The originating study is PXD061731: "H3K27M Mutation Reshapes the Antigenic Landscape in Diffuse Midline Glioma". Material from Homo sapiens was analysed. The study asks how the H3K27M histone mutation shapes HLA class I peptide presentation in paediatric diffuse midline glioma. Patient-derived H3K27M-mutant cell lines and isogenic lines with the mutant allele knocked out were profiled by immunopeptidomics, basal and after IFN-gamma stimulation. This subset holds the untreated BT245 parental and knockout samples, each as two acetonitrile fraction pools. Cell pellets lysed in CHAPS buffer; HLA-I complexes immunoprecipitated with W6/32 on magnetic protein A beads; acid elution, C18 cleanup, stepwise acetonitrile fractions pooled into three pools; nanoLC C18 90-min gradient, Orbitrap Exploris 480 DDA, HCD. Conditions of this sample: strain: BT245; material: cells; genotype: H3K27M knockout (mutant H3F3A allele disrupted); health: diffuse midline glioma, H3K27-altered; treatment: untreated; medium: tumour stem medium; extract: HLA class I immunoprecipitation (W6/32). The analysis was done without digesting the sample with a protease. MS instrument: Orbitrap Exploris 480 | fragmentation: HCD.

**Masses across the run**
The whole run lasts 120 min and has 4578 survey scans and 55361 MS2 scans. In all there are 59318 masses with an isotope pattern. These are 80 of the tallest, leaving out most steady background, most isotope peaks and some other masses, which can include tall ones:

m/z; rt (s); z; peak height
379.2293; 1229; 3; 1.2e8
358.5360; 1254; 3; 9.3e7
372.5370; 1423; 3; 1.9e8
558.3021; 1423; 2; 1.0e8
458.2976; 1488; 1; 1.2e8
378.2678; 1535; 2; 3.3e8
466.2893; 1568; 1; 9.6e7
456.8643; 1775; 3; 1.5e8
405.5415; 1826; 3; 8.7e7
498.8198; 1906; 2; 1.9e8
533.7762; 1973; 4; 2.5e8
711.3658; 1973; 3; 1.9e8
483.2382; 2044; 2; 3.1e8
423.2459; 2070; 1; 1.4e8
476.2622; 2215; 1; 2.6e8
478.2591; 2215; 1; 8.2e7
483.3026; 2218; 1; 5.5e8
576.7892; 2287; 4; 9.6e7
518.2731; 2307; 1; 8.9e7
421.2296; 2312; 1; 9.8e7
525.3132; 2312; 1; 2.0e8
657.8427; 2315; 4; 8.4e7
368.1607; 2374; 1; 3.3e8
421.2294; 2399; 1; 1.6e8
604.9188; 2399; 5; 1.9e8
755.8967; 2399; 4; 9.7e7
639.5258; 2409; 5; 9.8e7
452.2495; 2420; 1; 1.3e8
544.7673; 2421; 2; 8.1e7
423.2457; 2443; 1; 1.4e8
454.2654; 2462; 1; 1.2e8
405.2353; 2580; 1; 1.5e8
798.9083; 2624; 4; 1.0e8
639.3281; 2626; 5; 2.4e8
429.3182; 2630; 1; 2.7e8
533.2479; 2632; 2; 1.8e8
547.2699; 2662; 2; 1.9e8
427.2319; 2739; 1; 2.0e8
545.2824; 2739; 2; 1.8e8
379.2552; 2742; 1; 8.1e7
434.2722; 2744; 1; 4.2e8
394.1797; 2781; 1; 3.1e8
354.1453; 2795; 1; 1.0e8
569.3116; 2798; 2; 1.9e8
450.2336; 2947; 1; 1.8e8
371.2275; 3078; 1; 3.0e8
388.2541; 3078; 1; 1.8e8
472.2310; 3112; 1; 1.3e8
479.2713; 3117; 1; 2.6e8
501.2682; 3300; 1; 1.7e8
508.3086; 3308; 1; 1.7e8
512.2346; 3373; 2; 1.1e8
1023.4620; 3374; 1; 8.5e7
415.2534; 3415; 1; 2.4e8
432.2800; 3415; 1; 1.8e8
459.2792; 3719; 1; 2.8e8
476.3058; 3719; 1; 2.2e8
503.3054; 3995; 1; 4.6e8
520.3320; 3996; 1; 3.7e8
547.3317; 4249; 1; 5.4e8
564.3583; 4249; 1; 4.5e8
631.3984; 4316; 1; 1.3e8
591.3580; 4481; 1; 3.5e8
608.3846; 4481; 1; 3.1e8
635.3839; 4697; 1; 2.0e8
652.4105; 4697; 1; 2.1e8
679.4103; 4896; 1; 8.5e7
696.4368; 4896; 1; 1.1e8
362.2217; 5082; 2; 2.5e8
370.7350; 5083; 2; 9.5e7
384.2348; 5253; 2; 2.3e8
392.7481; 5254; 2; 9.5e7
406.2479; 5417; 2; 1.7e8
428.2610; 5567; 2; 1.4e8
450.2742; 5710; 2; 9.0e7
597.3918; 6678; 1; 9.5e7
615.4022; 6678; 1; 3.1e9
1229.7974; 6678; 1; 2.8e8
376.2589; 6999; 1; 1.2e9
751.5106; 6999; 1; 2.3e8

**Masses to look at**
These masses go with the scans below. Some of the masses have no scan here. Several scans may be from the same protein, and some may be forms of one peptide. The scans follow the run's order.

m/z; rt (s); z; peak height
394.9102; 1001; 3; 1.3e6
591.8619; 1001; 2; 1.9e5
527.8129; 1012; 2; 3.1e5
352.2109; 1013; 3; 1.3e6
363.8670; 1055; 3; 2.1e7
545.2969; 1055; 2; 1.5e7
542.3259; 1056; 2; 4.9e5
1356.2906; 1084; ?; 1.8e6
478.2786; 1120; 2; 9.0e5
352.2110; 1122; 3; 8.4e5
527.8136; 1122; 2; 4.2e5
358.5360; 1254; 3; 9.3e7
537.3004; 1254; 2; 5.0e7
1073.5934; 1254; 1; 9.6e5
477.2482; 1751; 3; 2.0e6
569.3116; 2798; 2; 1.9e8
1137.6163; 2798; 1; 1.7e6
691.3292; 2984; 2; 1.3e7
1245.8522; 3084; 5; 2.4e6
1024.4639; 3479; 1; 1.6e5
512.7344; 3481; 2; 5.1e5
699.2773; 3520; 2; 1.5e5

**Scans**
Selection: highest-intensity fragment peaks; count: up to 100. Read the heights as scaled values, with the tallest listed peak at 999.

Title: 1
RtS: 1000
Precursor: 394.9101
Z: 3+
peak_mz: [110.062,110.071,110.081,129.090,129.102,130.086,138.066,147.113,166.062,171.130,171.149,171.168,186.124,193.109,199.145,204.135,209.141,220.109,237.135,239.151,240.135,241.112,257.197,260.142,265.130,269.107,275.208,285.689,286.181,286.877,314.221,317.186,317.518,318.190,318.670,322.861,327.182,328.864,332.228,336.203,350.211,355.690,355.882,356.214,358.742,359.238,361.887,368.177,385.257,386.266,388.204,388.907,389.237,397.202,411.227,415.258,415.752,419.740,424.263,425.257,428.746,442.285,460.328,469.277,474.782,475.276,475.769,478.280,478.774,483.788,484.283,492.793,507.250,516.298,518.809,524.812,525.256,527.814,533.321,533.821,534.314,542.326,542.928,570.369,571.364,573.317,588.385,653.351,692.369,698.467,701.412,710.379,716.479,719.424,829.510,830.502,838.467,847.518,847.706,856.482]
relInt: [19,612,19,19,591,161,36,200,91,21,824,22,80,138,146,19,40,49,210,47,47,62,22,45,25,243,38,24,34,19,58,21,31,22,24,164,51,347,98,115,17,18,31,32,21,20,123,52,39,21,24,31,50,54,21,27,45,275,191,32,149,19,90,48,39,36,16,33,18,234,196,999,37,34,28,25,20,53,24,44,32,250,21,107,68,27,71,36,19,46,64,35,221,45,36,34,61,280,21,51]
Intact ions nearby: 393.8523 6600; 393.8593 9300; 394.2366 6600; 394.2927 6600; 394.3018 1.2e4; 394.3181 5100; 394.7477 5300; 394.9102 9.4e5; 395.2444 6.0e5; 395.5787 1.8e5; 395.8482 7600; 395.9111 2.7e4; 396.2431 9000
Sequence: VVHMKQKGKK (prob. 99%)
Protein: Protein S100-A10 (S100A10, P60903)
Fragment annotation:
immonium H: 110.071
y1-H2O+: 129.102
y1-NH3+: 130.086
y1+: 147.113
a2+: 171.149
internal KG: 186.124
b2+: 199.145
internal VH-CO: 209.141
internal VH: 237.135
internal HM-CO: 241.112
y2-H2O+: 257.197
internal MK: 260.142
internal HM: 269.107
y2+: 275.208
y5-NH3++: 286.181
y3-H2O+: 314.221
b3-H2O+: 318.190
y8+++: 328.864
y3+: 332.228
b3+: 336.203
y6++: 358.742
y9+++: 361.887
internal VHM: 368.177
internal KQK: 385.257
internal MKQ: 388.204
prec-H2O+++: 388.907
prec-NH3+++: 389.237
internal HMK: 397.202
y7-NH3++: 415.752
y7++: 424.263
y4+: 460.328
y8-NH3++: 484.283
y8++: 492.793
internal MKQK: 516.298
b9++: 518.809
internal HMKQ: 525.256
y9++: 542.326
y5+: 588.385
y6+: 716.479
y7+: 847.518

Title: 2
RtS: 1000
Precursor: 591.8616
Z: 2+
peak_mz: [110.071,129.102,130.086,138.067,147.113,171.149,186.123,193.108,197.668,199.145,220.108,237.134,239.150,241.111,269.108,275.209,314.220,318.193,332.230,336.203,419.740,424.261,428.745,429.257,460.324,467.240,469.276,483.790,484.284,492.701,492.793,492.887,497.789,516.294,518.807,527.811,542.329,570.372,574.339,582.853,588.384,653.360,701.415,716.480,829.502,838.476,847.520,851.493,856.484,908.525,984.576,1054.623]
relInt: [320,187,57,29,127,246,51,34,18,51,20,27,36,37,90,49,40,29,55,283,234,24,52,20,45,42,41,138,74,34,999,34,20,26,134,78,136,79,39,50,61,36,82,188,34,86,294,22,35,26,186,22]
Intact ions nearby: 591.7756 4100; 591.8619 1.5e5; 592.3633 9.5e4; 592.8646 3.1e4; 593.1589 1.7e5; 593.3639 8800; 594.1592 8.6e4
The same neutral mass as scan 1, at another charge and at about the same time. The peaks in common include scan 1's y3+, y4+, y5+, y6+, y7+, y7++, y8++ and y9++.
Sequence: VVHMKQKGKK (prob. 99%)
Protein: Protein S100-A10 (S100A10, P60903)
Fragment annotation:
immonium H: 110.071
y1-H2O+: 129.102
y1-NH3+: 130.086
y1+: 147.113
a2+: 171.149
internal KG: 186.123
b2+: 199.145
internal VH: 237.134
internal HM-CO: 241.111
internal HM: 269.108
y2+: 275.209
y3-H2O+: 314.220
b3-H2O+: 318.193
y3+: 332.230
b3+: 336.203
y7++: 424.261
y4+: 460.324
b4+: 467.240
y8-NH3++: 484.284
y8++: 492.793
internal MKQK: 516.294
b9++: 518.807
y9++: 542.329
prec-H2O++: 582.853
y5+: 588.384
y6+: 716.480
y7+: 847.520
b7+: 851.493
y8+: 984.576

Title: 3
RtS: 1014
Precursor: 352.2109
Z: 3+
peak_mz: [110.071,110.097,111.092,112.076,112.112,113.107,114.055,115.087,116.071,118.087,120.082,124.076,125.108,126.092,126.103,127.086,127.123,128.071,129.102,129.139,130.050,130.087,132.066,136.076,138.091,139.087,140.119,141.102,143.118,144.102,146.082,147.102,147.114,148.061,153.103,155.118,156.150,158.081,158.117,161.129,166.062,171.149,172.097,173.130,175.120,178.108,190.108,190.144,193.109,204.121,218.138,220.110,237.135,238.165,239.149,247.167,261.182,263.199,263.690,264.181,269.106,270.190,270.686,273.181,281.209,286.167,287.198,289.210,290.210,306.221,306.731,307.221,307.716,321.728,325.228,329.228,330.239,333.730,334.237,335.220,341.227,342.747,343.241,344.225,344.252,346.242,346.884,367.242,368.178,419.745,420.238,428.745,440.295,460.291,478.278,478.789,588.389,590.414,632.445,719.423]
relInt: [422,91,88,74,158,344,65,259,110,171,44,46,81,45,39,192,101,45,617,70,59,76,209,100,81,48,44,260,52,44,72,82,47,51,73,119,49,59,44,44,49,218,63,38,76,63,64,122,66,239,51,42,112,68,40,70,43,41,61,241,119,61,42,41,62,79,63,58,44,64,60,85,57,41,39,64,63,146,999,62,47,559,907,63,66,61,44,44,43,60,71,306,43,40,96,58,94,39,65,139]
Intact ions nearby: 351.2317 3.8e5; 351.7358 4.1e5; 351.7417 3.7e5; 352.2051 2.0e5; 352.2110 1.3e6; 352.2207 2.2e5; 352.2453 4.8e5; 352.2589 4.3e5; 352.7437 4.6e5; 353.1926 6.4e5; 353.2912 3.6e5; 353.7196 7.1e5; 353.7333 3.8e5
Compared with scan 1, the neutral mass is about 128.10 Da lighter. The peaks in common include scan 1's y1+. Shifted by that mass, divided by the ion's charge: scan 1's y5+ to 460.291 (y4+ here), y6+ to 588.389 (y5+ here), y7+ to 719.423 (y6+ here), y8++ to 428.745 (y7++ here), y8+++ to 286.167 (y7+++ here).
Sequence: VVHMKQKGK (prob. 90%)
Protein: Protein S100-A10 (S100A10, P60903)
Fragment annotation:
immonium H: 110.071
y1-H2O+: 129.102
y1-NH3+: 130.087
y1+: 147.114
a2+: 171.149
y7+++: 286.167
y7-NH3++: 420.238
y7++: 428.745
y4+: 460.291
y8++: 478.278
y5+: 588.389
y6+: 719.423

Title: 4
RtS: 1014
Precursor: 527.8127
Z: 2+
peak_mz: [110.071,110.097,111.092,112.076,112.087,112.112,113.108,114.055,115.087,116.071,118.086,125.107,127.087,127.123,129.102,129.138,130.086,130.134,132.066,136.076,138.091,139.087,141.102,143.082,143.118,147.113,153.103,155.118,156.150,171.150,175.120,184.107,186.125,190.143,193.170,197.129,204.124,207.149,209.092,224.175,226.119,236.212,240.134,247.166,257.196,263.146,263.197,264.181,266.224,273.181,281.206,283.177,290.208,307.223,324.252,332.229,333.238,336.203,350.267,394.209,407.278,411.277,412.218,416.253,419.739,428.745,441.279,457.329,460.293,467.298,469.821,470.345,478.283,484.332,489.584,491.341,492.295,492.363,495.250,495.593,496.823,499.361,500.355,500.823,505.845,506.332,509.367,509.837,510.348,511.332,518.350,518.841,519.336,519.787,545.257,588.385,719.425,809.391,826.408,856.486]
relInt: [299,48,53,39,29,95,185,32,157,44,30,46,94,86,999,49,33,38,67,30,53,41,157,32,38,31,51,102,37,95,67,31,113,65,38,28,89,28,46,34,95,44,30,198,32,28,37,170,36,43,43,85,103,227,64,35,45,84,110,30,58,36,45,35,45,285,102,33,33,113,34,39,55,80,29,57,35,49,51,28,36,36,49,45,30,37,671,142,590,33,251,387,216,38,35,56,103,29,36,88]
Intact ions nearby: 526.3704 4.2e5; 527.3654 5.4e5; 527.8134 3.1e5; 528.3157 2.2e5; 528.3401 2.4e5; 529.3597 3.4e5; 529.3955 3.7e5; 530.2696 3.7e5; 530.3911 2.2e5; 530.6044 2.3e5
The same neutral mass as scan 3, in a different charge state and at about the same time. Recurring here: scan 3's y1+, y4+, y5+, y6+, y7++ and y8++.
Sequence: VVHMKQKGK (prob. 90%)
Protein: Protein S100-A10 (S100A10, P60903)
Fragment annotation:
immonium H: 110.071
y1-H2O+: 129.102
y1-NH3+: 130.086
y1+: 147.113
a2+: 171.150
y2-H2O+: 186.125
y3+: 332.229
b3+: 336.203
y7++: 428.745
y4+: 460.293
y8++: 478.283
y5+: 588.385
y6+: 719.425
y7+: 856.486

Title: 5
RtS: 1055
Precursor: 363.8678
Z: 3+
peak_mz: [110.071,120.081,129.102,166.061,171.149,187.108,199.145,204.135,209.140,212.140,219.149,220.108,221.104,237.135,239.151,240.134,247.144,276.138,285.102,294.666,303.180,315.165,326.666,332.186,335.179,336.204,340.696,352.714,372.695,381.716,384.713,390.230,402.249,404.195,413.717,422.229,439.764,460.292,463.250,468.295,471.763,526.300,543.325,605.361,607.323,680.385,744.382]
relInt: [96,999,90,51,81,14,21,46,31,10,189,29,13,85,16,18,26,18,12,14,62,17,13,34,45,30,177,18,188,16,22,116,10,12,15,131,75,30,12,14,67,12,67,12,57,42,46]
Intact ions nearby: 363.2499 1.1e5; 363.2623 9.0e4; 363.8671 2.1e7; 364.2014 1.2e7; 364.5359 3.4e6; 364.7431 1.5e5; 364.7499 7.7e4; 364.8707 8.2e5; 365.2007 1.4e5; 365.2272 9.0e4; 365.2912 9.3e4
Sequence: FVVHM[Oxidation]KQKG (prob. 99%)
Protein: Protein S100-A10 (S100A10, P60903)
Fragment annotation:
immonium H: 110.071
immonium F: 120.081
internal VV-CO: 171.149
y2-NH3+: 187.108
internal VV: 199.145
y2+: 204.135
internal VH-CO: 209.140
a2+: 219.149
internal VH: 237.135
b2+: 247.144
internal M[Oxidation]K: 276.138
internal HM[Oxidation]: 285.102
y3-NH3+: 315.165
internal VVH: 336.204
y6-CH4SO++: 340.696
y6++: 372.695
y7-CH4SO++: 390.230
internal M[Oxidation]KQ: 404.195
y7-NH3++: 413.717
y7++: 422.229
y8-CH4SO++: 439.764
y4+: 460.292
y8-NH3++: 463.250
y8++: 471.763
y5-CH4SO+: 543.325
y5+: 607.323
y6-CH4SO+: 680.385
y6+: 744.382

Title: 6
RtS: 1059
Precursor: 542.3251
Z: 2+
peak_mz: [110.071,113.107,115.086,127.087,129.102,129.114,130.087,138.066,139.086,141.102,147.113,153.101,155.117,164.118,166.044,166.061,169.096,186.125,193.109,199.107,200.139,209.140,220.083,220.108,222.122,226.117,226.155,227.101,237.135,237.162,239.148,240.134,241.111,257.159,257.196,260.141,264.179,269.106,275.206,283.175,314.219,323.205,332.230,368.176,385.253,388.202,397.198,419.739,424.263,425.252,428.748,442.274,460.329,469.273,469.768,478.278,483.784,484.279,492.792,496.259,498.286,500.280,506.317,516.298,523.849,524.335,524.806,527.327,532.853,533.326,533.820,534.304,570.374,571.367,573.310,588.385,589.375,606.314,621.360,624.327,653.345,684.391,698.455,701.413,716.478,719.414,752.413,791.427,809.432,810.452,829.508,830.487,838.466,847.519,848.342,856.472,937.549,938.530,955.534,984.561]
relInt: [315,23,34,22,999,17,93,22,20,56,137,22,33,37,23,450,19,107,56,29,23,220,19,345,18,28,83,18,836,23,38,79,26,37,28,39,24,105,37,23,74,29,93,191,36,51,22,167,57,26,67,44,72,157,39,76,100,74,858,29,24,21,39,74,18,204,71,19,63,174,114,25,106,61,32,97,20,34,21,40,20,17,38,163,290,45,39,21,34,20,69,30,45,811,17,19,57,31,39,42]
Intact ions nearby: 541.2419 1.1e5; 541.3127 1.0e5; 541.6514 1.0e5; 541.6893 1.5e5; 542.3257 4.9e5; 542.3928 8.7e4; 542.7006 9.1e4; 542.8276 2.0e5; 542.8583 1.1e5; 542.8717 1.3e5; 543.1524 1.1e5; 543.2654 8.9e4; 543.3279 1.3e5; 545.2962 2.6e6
Relative to scan 1, this peptide measures about 99.07 Da lighter. Shared peaks include scan 1's y2+, y3+, y4+, y5+, y6+, y7+, y7++ and y8++. Shifted by that mass, divided by the ion's charge: scan 1's b3+ to 237.135 (b2+ here), b9++ to 469.273 (b8++ here).
Sequence: VHMKQKGKK (prob. 99%)
Protein: Protein S100-A10 (S100A10, P60903)
Fragment annotation:
immonium H: 110.071
y1-H2O+: 129.102
y1-NH3+: 130.087
y1+: 147.113
internal KG: 186.125
a2+: 209.140
b2+: 237.135
internal HM-CO: 241.111
internal KQ: 257.159
y2-H2O+: 257.196
internal MK: 260.141
internal HM: 269.106
y2+: 275.206
y3-H2O+: 314.219
y3+: 332.230
b3+: 368.176
internal KQK: 385.253
internal MKQ: 388.202
y7++: 424.263
y4+: 460.329
b8++: 469.273
y8-NH3++: 484.279
y8++: 492.792
internal MKQK: 516.298
prec-H2O++: 533.326
prec-NH3++: 533.820
y5-NH3+: 571.367
y5+: 588.385
b5-H2O+: 606.314
b5+: 624.327
y6+: 716.478
b6+: 752.413
b7-H2O+: 791.427
b7+: 809.432
y7-NH3+: 830.487
y7+: 847.519
b8+: 937.549
y8+: 984.561

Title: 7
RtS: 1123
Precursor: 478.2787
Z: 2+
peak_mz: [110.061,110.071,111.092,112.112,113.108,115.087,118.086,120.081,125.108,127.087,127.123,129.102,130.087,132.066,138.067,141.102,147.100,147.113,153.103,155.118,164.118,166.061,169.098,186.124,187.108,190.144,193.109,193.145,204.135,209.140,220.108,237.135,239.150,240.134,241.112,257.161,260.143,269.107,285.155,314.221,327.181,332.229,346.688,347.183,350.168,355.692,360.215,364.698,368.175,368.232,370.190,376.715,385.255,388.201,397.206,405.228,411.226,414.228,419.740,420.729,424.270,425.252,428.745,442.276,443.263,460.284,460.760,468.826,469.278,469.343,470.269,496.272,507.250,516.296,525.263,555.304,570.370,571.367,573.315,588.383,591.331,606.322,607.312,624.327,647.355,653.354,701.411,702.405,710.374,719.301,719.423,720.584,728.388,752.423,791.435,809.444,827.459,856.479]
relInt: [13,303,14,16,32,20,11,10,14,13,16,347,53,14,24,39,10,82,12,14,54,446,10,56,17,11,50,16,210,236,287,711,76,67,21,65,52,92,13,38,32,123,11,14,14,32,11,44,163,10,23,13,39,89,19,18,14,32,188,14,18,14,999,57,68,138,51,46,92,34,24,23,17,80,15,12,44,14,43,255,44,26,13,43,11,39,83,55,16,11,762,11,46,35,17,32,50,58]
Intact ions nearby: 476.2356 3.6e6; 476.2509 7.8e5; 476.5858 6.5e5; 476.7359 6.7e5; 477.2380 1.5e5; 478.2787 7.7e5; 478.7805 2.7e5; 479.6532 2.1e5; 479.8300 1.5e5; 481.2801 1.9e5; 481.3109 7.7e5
Against scan 4, the neutral mass is about 99.07 Da lighter. Shared peaks include scan 4's y1+, y3+, y4+, y5+, y6+, y7+ and y7++. Shifted by that mass: scan 4's b3+ to 237.135 (b2+ here).
Sequence: VHMKQKGK (prob. 99%)
Protein: Protein S100-A10 (S100A10, P60903)
Fragment annotation:
immonium H: 110.071
y1-H2O+: 129.102
y1-NH3+: 130.087
y1+: 147.113
y2-H2O+: 186.124
y2-NH3+: 187.108
y2+: 204.135
a2+: 209.140
b2+: 237.135
internal HM-CO: 241.112
internal KQ: 257.161
internal MK: 260.143
internal HM: 269.107
y3-H2O+: 314.221
y3+: 332.229
b3-H2O+: 350.168
y6++: 360.215
b3+: 368.175
b6++: 376.715
internal KQK: 385.255
internal MKQ: 388.201
b7++: 405.228
y7++: 428.745
y4-H2O+: 442.276
y4-NH3+: 443.263
y4+: 460.284
prec-H2O++: 469.278
b4+: 496.272
internal MKQK: 516.296
internal HMKQ: 525.263
y5+: 588.383
b5-H2O+: 606.322
b5+: 624.327
y6-NH3+: 702.405
y6+: 719.423
b6+: 752.423
b7-H2O+: 791.435
b7+: 809.444
y7+: 856.479

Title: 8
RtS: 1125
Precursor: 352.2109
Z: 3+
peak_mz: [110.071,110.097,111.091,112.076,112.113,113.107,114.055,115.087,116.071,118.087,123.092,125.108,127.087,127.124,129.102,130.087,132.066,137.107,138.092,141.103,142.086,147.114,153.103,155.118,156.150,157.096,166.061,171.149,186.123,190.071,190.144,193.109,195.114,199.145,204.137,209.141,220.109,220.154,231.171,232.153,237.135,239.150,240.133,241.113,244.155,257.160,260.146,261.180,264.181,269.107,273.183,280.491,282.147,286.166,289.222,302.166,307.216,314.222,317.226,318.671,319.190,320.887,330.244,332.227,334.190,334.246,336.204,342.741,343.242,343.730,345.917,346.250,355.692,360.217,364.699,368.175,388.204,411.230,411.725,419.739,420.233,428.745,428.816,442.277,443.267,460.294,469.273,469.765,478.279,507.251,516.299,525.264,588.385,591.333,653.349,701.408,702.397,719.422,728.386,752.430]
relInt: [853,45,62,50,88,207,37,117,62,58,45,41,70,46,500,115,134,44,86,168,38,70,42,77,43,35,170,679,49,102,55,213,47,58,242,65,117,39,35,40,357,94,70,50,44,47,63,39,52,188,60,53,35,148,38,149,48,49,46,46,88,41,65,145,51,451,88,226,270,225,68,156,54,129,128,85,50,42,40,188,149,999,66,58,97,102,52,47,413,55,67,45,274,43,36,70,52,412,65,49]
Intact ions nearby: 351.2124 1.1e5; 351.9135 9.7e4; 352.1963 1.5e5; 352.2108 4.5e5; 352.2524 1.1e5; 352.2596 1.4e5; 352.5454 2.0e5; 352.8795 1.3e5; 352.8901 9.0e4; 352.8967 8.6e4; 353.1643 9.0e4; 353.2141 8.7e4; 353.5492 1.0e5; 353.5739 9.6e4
Same precursor as scan 3, but 2 min later. Shared peaks include scan 3's y1+, y4+, y5+, y6+, y7++, y7+++ and y8++.
Sequence: VVHMKQKGK (prob. 99%)
Protein: Protein S100-A10 (S100A10, P60903)
Fragment annotation:
immonium H: 110.071
y1-H2O+: 129.102
y1-NH3+: 130.087
y1+: 147.114
a2+: 171.149
y2-H2O+: 186.123
b2+: 199.145
y2+: 204.137
y7+++: 286.166
y3-H2O+: 314.222
y8+++: 319.190
y3+: 332.227
b3+: 336.204
y6++: 360.217
internal VHM: 368.175
internal MKQ: 388.204
y7-NH3++: 420.233
y7++: 428.745
y4-H2O+: 442.277
y4-NH3+: 443.267
y4+: 460.294
y8-NH3++: 469.765
y8++: 478.279
internal MKQK: 516.299
internal HMKQ: 525.264
y5+: 588.385
y6-NH3+: 702.397
y6+: 719.422

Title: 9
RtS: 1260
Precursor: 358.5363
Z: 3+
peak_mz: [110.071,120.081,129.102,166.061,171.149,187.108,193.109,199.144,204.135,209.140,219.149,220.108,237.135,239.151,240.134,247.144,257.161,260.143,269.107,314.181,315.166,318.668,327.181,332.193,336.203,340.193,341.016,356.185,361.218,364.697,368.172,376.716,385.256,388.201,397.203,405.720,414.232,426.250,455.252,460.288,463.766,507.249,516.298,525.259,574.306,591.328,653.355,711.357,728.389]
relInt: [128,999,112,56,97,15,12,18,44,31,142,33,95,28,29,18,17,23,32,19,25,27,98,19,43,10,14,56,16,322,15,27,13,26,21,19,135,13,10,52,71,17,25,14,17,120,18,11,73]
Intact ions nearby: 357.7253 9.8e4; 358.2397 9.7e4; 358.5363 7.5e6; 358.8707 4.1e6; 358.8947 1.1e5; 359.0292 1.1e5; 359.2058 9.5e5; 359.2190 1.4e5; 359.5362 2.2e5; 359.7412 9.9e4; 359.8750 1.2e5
Compared with scan 5, the neutral mass is about 15.99 Da lighter. The peaks in common include scan 5's b2+, y2+ and y4+. Shifted by that mass, divided by the ion's charge: that scan's y5+ to 591.328, y6+ to 728.389, y6++ to 364.697, y7++ to 414.232, y8++ to 463.766.
Sequence: FVVHMKQKG (prob. 99%)
Protein: Protein S100-A10 (S100A10, P60903)
Fragment annotation:
immonium H: 110.071
immonium F: 120.081
internal VV-CO: 171.149
y2-NH3+: 187.108
internal VV: 199.144
y2+: 204.135
internal VH-CO: 209.140
a2+: 219.149
internal VH: 237.135
b2+: 247.144
internal KQ: 257.161
internal MK: 260.143
internal HM: 269.107
y3-H2O+: 314.181
y3-NH3+: 315.166
y3+: 332.193
internal VVH: 336.203
y6-NH3++: 356.185
y6++: 364.697
internal KQK: 385.256
internal MKQ: 388.201
internal HMK: 397.203
y7-NH3++: 405.720
y7++: 414.232
y8-NH3++: 455.252
y4+: 460.288
y8++: 463.766
internal MKQK: 516.298
internal HMKQ: 525.259
y5-NH3+: 574.306
y5+: 591.328
y6-NH3+: 711.357
y6+: 728.389

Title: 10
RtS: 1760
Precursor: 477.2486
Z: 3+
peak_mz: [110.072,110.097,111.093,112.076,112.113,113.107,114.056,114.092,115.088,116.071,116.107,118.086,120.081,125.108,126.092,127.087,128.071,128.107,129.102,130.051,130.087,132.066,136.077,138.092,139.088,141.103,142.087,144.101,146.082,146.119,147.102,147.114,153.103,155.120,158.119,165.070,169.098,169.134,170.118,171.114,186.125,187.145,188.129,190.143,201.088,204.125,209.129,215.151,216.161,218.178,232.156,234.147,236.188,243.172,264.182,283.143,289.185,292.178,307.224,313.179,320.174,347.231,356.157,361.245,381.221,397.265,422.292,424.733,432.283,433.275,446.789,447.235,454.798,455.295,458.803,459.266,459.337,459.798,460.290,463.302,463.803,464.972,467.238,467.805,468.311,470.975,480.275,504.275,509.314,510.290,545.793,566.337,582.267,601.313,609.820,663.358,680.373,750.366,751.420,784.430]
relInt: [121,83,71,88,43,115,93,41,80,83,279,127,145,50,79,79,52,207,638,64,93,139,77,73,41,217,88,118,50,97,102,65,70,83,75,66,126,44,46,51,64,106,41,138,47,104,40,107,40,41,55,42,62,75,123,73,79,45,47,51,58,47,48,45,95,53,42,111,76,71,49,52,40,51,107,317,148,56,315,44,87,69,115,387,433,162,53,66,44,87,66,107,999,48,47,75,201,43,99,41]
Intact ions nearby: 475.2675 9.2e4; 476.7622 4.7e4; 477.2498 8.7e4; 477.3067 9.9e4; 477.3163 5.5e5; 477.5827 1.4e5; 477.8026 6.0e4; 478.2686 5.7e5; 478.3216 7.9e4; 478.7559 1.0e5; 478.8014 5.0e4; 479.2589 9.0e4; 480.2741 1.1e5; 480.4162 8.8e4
Sequence: RYFDPANGKFSK (prob. 99%)
Protein: Elongation factor 2 (EEF2, P13639)
Fragment annotation:
immonium F: 120.081
y1-H2O+: 129.102
y1-NH3+: 130.087
immonium Y: 136.077
y1+: 147.114
y2+: 234.147
internal PAN: 283.143
a2+: 292.178
b2+: 320.174
y3+: 381.221
y8++: 424.733
b3+: 467.238
y4+: 509.314
y5+: 566.337
b4+: 582.267
y6-NH3+: 663.358
y6+: 680.373
b6+: 750.366
y7+: 751.420

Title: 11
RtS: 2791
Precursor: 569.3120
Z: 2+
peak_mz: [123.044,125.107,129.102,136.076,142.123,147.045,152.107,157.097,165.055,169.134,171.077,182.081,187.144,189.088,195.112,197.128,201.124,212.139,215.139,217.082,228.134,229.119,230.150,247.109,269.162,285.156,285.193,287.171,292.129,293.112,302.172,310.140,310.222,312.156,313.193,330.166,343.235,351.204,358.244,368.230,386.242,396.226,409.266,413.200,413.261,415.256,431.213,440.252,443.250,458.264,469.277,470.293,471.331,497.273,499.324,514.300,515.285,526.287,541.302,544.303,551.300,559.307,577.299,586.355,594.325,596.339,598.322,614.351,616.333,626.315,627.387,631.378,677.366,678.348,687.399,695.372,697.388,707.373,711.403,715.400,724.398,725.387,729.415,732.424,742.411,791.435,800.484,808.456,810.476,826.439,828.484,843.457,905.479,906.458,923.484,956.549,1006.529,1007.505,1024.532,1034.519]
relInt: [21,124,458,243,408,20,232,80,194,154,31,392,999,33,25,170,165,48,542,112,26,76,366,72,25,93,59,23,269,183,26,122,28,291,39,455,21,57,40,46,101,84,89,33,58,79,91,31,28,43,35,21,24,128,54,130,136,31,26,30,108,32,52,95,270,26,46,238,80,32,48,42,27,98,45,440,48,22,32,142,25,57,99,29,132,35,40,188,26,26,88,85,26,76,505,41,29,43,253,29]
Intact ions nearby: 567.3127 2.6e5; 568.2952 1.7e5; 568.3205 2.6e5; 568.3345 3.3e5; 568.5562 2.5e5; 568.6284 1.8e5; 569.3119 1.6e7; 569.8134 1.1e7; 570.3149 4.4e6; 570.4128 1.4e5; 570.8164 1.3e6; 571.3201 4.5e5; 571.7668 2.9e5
Sequence: LTDITKGVQY (prob. 99%)
Protein: Elongation factor 2 (EEF2, P13639)
Fragment annotation:
internal GV-CO: 129.102
immonium Y: 136.076
internal GV: 157.097
y1+: 182.081
a2+: 187.144
internal TD-CO: 189.088
b2-H2O+: 197.128
internal DI-CO: 201.124
internal TK-H2O: 212.139
b2+: 215.139
internal TD: 217.082
internal VQ: 228.134
internal DI: 229.119
internal TK: 230.150
internal TKG-H2O: 269.162
internal GVQ: 285.156
internal KGV: 285.193
internal TKG: 287.171
y2-H2O+: 292.129
y2-NH3+: 293.112
a3+: 302.172
y2+: 310.140
b3-H2O+: 312.156
b3+: 330.166
internal ITK: 343.235
internal TKGV: 386.242
a4+: 415.256
internal TDIT: 431.213
b4+: 443.250
internal DITK: 458.264
b5-H2O+: 526.287
b5+: 544.303
y5-NH3+: 577.299
y5+: 594.325
y6-H2O+: 677.366
y6-NH3+: 678.348
y6+: 695.372
b7-H2O+: 711.403
b7+: 729.415
y7-NH3+: 791.435
a8+: 800.484
y7+: 808.456
b8-H2O+: 810.476
b8+: 828.484
y8-H2O+: 905.479
y8-NH3+: 906.458
y8+: 923.484
b9+: 956.549
y9-H2O+: 1006.529
y9-NH3+: 1007.505
y9+: 1024.532

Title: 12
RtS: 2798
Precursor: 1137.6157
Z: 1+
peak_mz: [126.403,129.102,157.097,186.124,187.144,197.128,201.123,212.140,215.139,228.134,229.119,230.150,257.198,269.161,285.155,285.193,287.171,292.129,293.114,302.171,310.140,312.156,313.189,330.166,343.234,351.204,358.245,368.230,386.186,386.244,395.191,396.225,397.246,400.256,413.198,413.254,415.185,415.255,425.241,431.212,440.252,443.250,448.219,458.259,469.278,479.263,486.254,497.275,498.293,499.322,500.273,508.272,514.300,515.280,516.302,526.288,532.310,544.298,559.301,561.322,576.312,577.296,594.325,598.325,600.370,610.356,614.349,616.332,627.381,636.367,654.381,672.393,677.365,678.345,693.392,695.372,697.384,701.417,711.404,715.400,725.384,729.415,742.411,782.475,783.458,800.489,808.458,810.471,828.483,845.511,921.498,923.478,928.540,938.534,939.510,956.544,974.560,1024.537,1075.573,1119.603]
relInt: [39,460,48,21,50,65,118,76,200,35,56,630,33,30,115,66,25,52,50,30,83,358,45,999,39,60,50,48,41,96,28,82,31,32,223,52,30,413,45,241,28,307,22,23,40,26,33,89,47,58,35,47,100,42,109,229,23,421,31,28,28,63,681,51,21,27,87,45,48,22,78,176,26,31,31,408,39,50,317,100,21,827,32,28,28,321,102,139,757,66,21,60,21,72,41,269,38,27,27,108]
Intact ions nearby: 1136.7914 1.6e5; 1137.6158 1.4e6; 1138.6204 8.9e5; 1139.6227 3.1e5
Same neutral mass as scan 11, at another charge and at about the same time. Recurring here: scan 11's b8+, b9+, y2+, y5+, y6+, y7+, y8+ and y9+.
Sequence: LTDITKGVQY (prob. 99%)
Protein: Elongation factor 2 (EEF2, P13639)
Fragment annotation:
internal GV-CO: 129.102
internal GV: 157.097
internal KG: 186.124
a2+: 187.144
internal DI-CO: 201.123
internal TK-H2O: 212.140
b2+: 215.139
internal VQ: 228.134
internal DI: 229.119
internal TK: 230.150
internal TKG-H2O: 269.161
internal GVQ: 285.155
internal KGV: 285.193
internal TKG: 287.171
y2-H2O+: 292.129
a3+: 302.171
y2+: 310.140
b3+: 330.166
internal ITK: 343.234
internal ITKG: 400.256
internal KGVQ: 413.254
a4+: 415.255
internal TDIT: 431.212
b4+: 443.250
y4-H2O+: 448.219
internal DITK: 458.259
a5+: 516.302
b5-H2O+: 526.288
b5+: 544.298
y5-NH3+: 577.296
y5+: 594.325
b6-H2O+: 654.381
b6+: 672.393
y6-H2O+: 677.365
y6-NH3+: 678.345
y6+: 695.372
a7+: 701.417
b7-H2O+: 711.404
b7+: 729.415
a8+: 800.489
y7+: 808.458
b8-H2O+: 810.471
b8+: 828.483
y8+: 923.478
b9-H2O+: 938.534
b9-NH3+: 939.510
b9+: 956.544
y9+: 1024.537
prec-H2O+: 1119.603

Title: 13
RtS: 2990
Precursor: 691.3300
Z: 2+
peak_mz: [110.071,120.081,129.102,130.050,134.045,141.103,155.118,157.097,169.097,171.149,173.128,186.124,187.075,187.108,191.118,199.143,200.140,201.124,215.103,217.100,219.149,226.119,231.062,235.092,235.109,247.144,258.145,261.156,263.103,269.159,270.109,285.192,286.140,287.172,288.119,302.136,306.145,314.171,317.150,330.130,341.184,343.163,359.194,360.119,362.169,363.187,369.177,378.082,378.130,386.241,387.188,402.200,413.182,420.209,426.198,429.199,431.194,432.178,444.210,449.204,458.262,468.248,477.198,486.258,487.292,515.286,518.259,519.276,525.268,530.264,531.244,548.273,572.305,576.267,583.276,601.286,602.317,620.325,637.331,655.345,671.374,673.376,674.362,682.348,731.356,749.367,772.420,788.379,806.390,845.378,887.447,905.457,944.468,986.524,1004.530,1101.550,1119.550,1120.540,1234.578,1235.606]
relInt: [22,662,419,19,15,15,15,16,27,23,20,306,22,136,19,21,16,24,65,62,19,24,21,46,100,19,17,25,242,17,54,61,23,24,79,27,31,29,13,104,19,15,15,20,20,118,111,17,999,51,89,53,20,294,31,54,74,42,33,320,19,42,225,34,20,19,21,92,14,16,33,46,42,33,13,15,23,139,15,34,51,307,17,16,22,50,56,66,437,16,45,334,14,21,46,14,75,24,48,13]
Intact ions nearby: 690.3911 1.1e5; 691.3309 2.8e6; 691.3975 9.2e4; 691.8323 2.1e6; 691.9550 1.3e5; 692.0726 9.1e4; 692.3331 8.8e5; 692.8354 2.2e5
Sequence: FDDVVGETVGKTD (prob. 99%)
Protein: Microtubule-associated protein 4 (MAP4, P27816)
Fragment annotation:
immonium F: 120.081
internal VG-CO: 129.102
y1+: 134.045
internal VG: 157.097
internal VV-CO: 171.149
internal TV-CO: 173.128
internal GK: 186.124
internal DV-CO: 187.108
internal VV: 199.143
internal TV: 201.124
internal DV: 215.103
internal DD: 231.062
y2+: 235.092
a2+: 235.109
internal TVG: 258.145
b2+: 263.103
internal GKT-H2O: 269.159
internal GET-H2O: 270.109
internal VGK: 285.192
internal VGE: 286.140
internal GKT: 287.172
internal GET: 288.119
internal DVV: 314.171
internal DDV: 330.130
b3-H2O+: 360.119
y3+: 363.187
b3+: 378.130
internal TVGK: 386.241
internal VGET: 387.188
y4-H2O+: 402.200
y4+: 420.209
internal DDVV: 429.199
a4+: 449.204
b4+: 477.198
y5+: 519.276
a5+: 548.273
b5+: 576.267
y6-H2O+: 602.317
y6+: 620.325
y7-H2O+: 731.356
y7+: 749.367
y8-H2O+: 788.379
y8+: 806.390
y9-H2O+: 887.447
y9+: 905.457
y10-H2O+: 986.524
y10+: 1004.530
y11-H2O+: 1101.550
y11+: 1119.550
y12+: 1234.578

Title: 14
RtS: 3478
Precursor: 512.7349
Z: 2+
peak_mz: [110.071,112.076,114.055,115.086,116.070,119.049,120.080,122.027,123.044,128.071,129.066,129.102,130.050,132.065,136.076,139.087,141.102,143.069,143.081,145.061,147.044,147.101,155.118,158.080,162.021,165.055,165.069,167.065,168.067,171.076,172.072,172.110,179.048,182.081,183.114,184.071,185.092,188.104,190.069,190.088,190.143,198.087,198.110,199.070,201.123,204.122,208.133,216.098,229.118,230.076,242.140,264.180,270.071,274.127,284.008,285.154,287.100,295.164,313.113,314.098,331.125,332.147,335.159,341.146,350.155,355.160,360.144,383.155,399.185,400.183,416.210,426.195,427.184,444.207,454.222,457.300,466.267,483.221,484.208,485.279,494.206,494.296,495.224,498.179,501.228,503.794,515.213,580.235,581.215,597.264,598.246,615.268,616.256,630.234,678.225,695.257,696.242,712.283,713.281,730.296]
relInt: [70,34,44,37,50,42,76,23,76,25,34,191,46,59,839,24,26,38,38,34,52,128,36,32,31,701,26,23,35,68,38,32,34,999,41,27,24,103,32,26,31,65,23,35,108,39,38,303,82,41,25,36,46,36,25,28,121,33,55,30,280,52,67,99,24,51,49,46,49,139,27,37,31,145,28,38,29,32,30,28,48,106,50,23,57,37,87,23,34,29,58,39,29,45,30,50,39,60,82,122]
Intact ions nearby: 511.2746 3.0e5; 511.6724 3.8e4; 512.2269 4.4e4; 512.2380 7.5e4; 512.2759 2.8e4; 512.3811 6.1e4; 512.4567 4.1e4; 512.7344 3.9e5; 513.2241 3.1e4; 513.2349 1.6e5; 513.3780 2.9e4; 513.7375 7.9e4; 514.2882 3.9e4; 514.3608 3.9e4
Sequence: NTDLGNDLY (prob. 99%)
Protein: RNA polymerase-associated protein LEO1 (LEO1, Q8WVC0)
Fragment annotation:
immonium Y: 136.076
internal GN: 172.072
y1+: 182.081
a2+: 188.104
b2-H2O+: 198.087
b2-NH3+: 199.070
internal DL-CO: 201.123
b2+: 216.098
internal DL: 229.118
internal ND: 230.076
internal LGN: 285.154
internal GND: 287.100
y2+: 295.164
b3-H2O+: 313.113
b3-NH3+: 314.098
b3+: 331.125
internal DLGN: 400.183
a4+: 416.210
b4-H2O+: 426.195
b4-NH3+: 427.184
b4+: 444.207
b5-H2O+: 483.221
b5-NH3+: 484.208
b5+: 501.228
b6-H2O+: 597.264
b6-NH3+: 598.246
b6+: 615.268
b7-H2O+: 712.283
b7-NH3+: 713.281
b7+: 730.296

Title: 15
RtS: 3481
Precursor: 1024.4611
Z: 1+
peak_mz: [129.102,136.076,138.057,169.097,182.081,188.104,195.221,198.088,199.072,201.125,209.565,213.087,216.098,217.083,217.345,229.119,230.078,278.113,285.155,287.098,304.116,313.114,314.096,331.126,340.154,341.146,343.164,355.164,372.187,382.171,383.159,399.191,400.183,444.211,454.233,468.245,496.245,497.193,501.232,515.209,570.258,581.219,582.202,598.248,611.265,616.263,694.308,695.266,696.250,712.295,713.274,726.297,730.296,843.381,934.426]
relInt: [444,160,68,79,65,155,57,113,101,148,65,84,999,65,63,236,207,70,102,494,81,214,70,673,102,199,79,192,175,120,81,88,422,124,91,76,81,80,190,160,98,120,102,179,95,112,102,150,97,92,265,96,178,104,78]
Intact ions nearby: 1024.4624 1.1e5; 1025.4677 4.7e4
Same neutral mass as scan 14, in a different charge state and at about the same time. Recurring here: that scan's b2+, b3+, b4+, b5+, b7+ and y1+.
Sequence: NTDLGNDLY (prob. 99%)
Protein: RNA polymerase-associated protein LEO1 (LEO1, Q8WVC0)
Fragment annotation:
immonium Y: 136.076
y1+: 182.081
a2+: 188.104
b2+: 216.098
internal LGN: 285.155
internal GND: 287.098
b3+: 331.126
internal NDL: 343.164
internal DLGN: 400.183
b4+: 444.211
b5+: 501.232
b6-NH3+: 598.248
b7-H2O+: 712.295
b7-NH3+: 713.274
b7+: 730.296
b8+: 843.381

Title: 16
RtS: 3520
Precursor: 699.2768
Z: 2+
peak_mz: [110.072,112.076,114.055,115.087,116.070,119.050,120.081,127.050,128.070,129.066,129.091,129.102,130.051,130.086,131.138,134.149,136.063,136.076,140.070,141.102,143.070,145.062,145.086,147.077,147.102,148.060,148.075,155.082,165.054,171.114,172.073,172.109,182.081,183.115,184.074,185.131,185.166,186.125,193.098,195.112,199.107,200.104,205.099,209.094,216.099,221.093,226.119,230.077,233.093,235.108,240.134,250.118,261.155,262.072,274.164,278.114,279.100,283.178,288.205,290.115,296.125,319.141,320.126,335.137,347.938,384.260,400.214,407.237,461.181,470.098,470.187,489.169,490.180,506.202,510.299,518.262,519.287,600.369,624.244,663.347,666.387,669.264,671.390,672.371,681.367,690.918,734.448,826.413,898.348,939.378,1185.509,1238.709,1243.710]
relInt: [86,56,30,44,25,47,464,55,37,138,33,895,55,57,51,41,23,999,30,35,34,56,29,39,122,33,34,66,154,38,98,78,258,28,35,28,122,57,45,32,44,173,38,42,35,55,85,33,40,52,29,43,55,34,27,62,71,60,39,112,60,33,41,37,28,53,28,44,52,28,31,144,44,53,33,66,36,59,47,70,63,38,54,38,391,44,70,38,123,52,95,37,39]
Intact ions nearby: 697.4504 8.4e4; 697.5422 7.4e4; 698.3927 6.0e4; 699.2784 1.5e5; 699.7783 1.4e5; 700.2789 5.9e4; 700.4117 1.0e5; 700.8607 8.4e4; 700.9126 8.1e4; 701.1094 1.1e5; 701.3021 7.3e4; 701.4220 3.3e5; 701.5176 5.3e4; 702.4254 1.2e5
Sequence: YGGGGNYNDFGNY (prob. 99%)
Protein: Heterogeneous nuclear ribonucleoprotein A3 (HNRNPA3, P51991)
Fragment annotation:
immonium F: 120.081
immonium Y: 136.076
internal GGG: 172.073
y1+: 182.081
a2+: 193.098
b2+: 221.093
a3+: 250.118
b3+: 278.114
y2-NH3+: 279.100
y2+: 296.125
internal FGN: 319.141
internal DFG: 320.126
b4+: 335.137
b6-NH3+: 489.169
b6+: 506.202
b7+: 669.264
b9+: 898.348

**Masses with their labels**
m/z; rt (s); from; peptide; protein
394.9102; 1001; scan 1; VVHMKQKGKK; S100A10
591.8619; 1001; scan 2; VVHMKQKGKK; S100A10
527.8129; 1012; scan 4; VVHMKQKGK; S100A10
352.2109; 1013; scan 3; VVHMKQKGK; S100A10
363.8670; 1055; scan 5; FVVHM[Oxidation]KQKG; S100A10
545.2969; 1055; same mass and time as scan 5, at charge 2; FVVHM[Oxidation]KQKG; S100A10
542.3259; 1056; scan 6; VHMKQKGKK; S100A10
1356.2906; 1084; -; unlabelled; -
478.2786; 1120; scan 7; VHMKQKGK; S100A10
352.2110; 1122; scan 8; VVHMKQKGK; S100A10
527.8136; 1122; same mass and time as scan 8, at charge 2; VVHMKQKGK; S100A10
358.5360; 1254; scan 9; FVVHMKQKG; S100A10
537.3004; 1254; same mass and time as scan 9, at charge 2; FVVHMKQKG; S100A10
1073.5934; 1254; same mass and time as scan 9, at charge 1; FVVHMKQKG; S100A10
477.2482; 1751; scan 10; RYFDPANGKFSK; EEF2
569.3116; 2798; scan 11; LTDITKGVQY; EEF2
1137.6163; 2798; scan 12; LTDITKGVQY; EEF2
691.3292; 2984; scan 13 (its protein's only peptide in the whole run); FDDVVGETVGKTD; MAP4 (rests on one peptide)
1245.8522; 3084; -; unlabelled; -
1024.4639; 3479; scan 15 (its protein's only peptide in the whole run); NTDLGNDLY; LEO1 (rests on one peptide)
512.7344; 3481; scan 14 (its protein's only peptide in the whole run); NTDLGNDLY; LEO1 (rests on one peptide)
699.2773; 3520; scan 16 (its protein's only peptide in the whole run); YGGGGNYNDFGNY; HNRNPA3 (rests on one peptide)

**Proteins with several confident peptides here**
- Scans 1, 2, 3, 4, 5, 6, 7, 8 and 9: 5 peptides of Protein S100-A10 (S100A10, P60903). These scans cover residues 87-97 of its 97 residues.
- Scans 10, 11 and 12: 2 peptides of Elongation factor 2 (EEF2, P13639). These scans cover residues 264-275 and 662-671 of its 858 residues.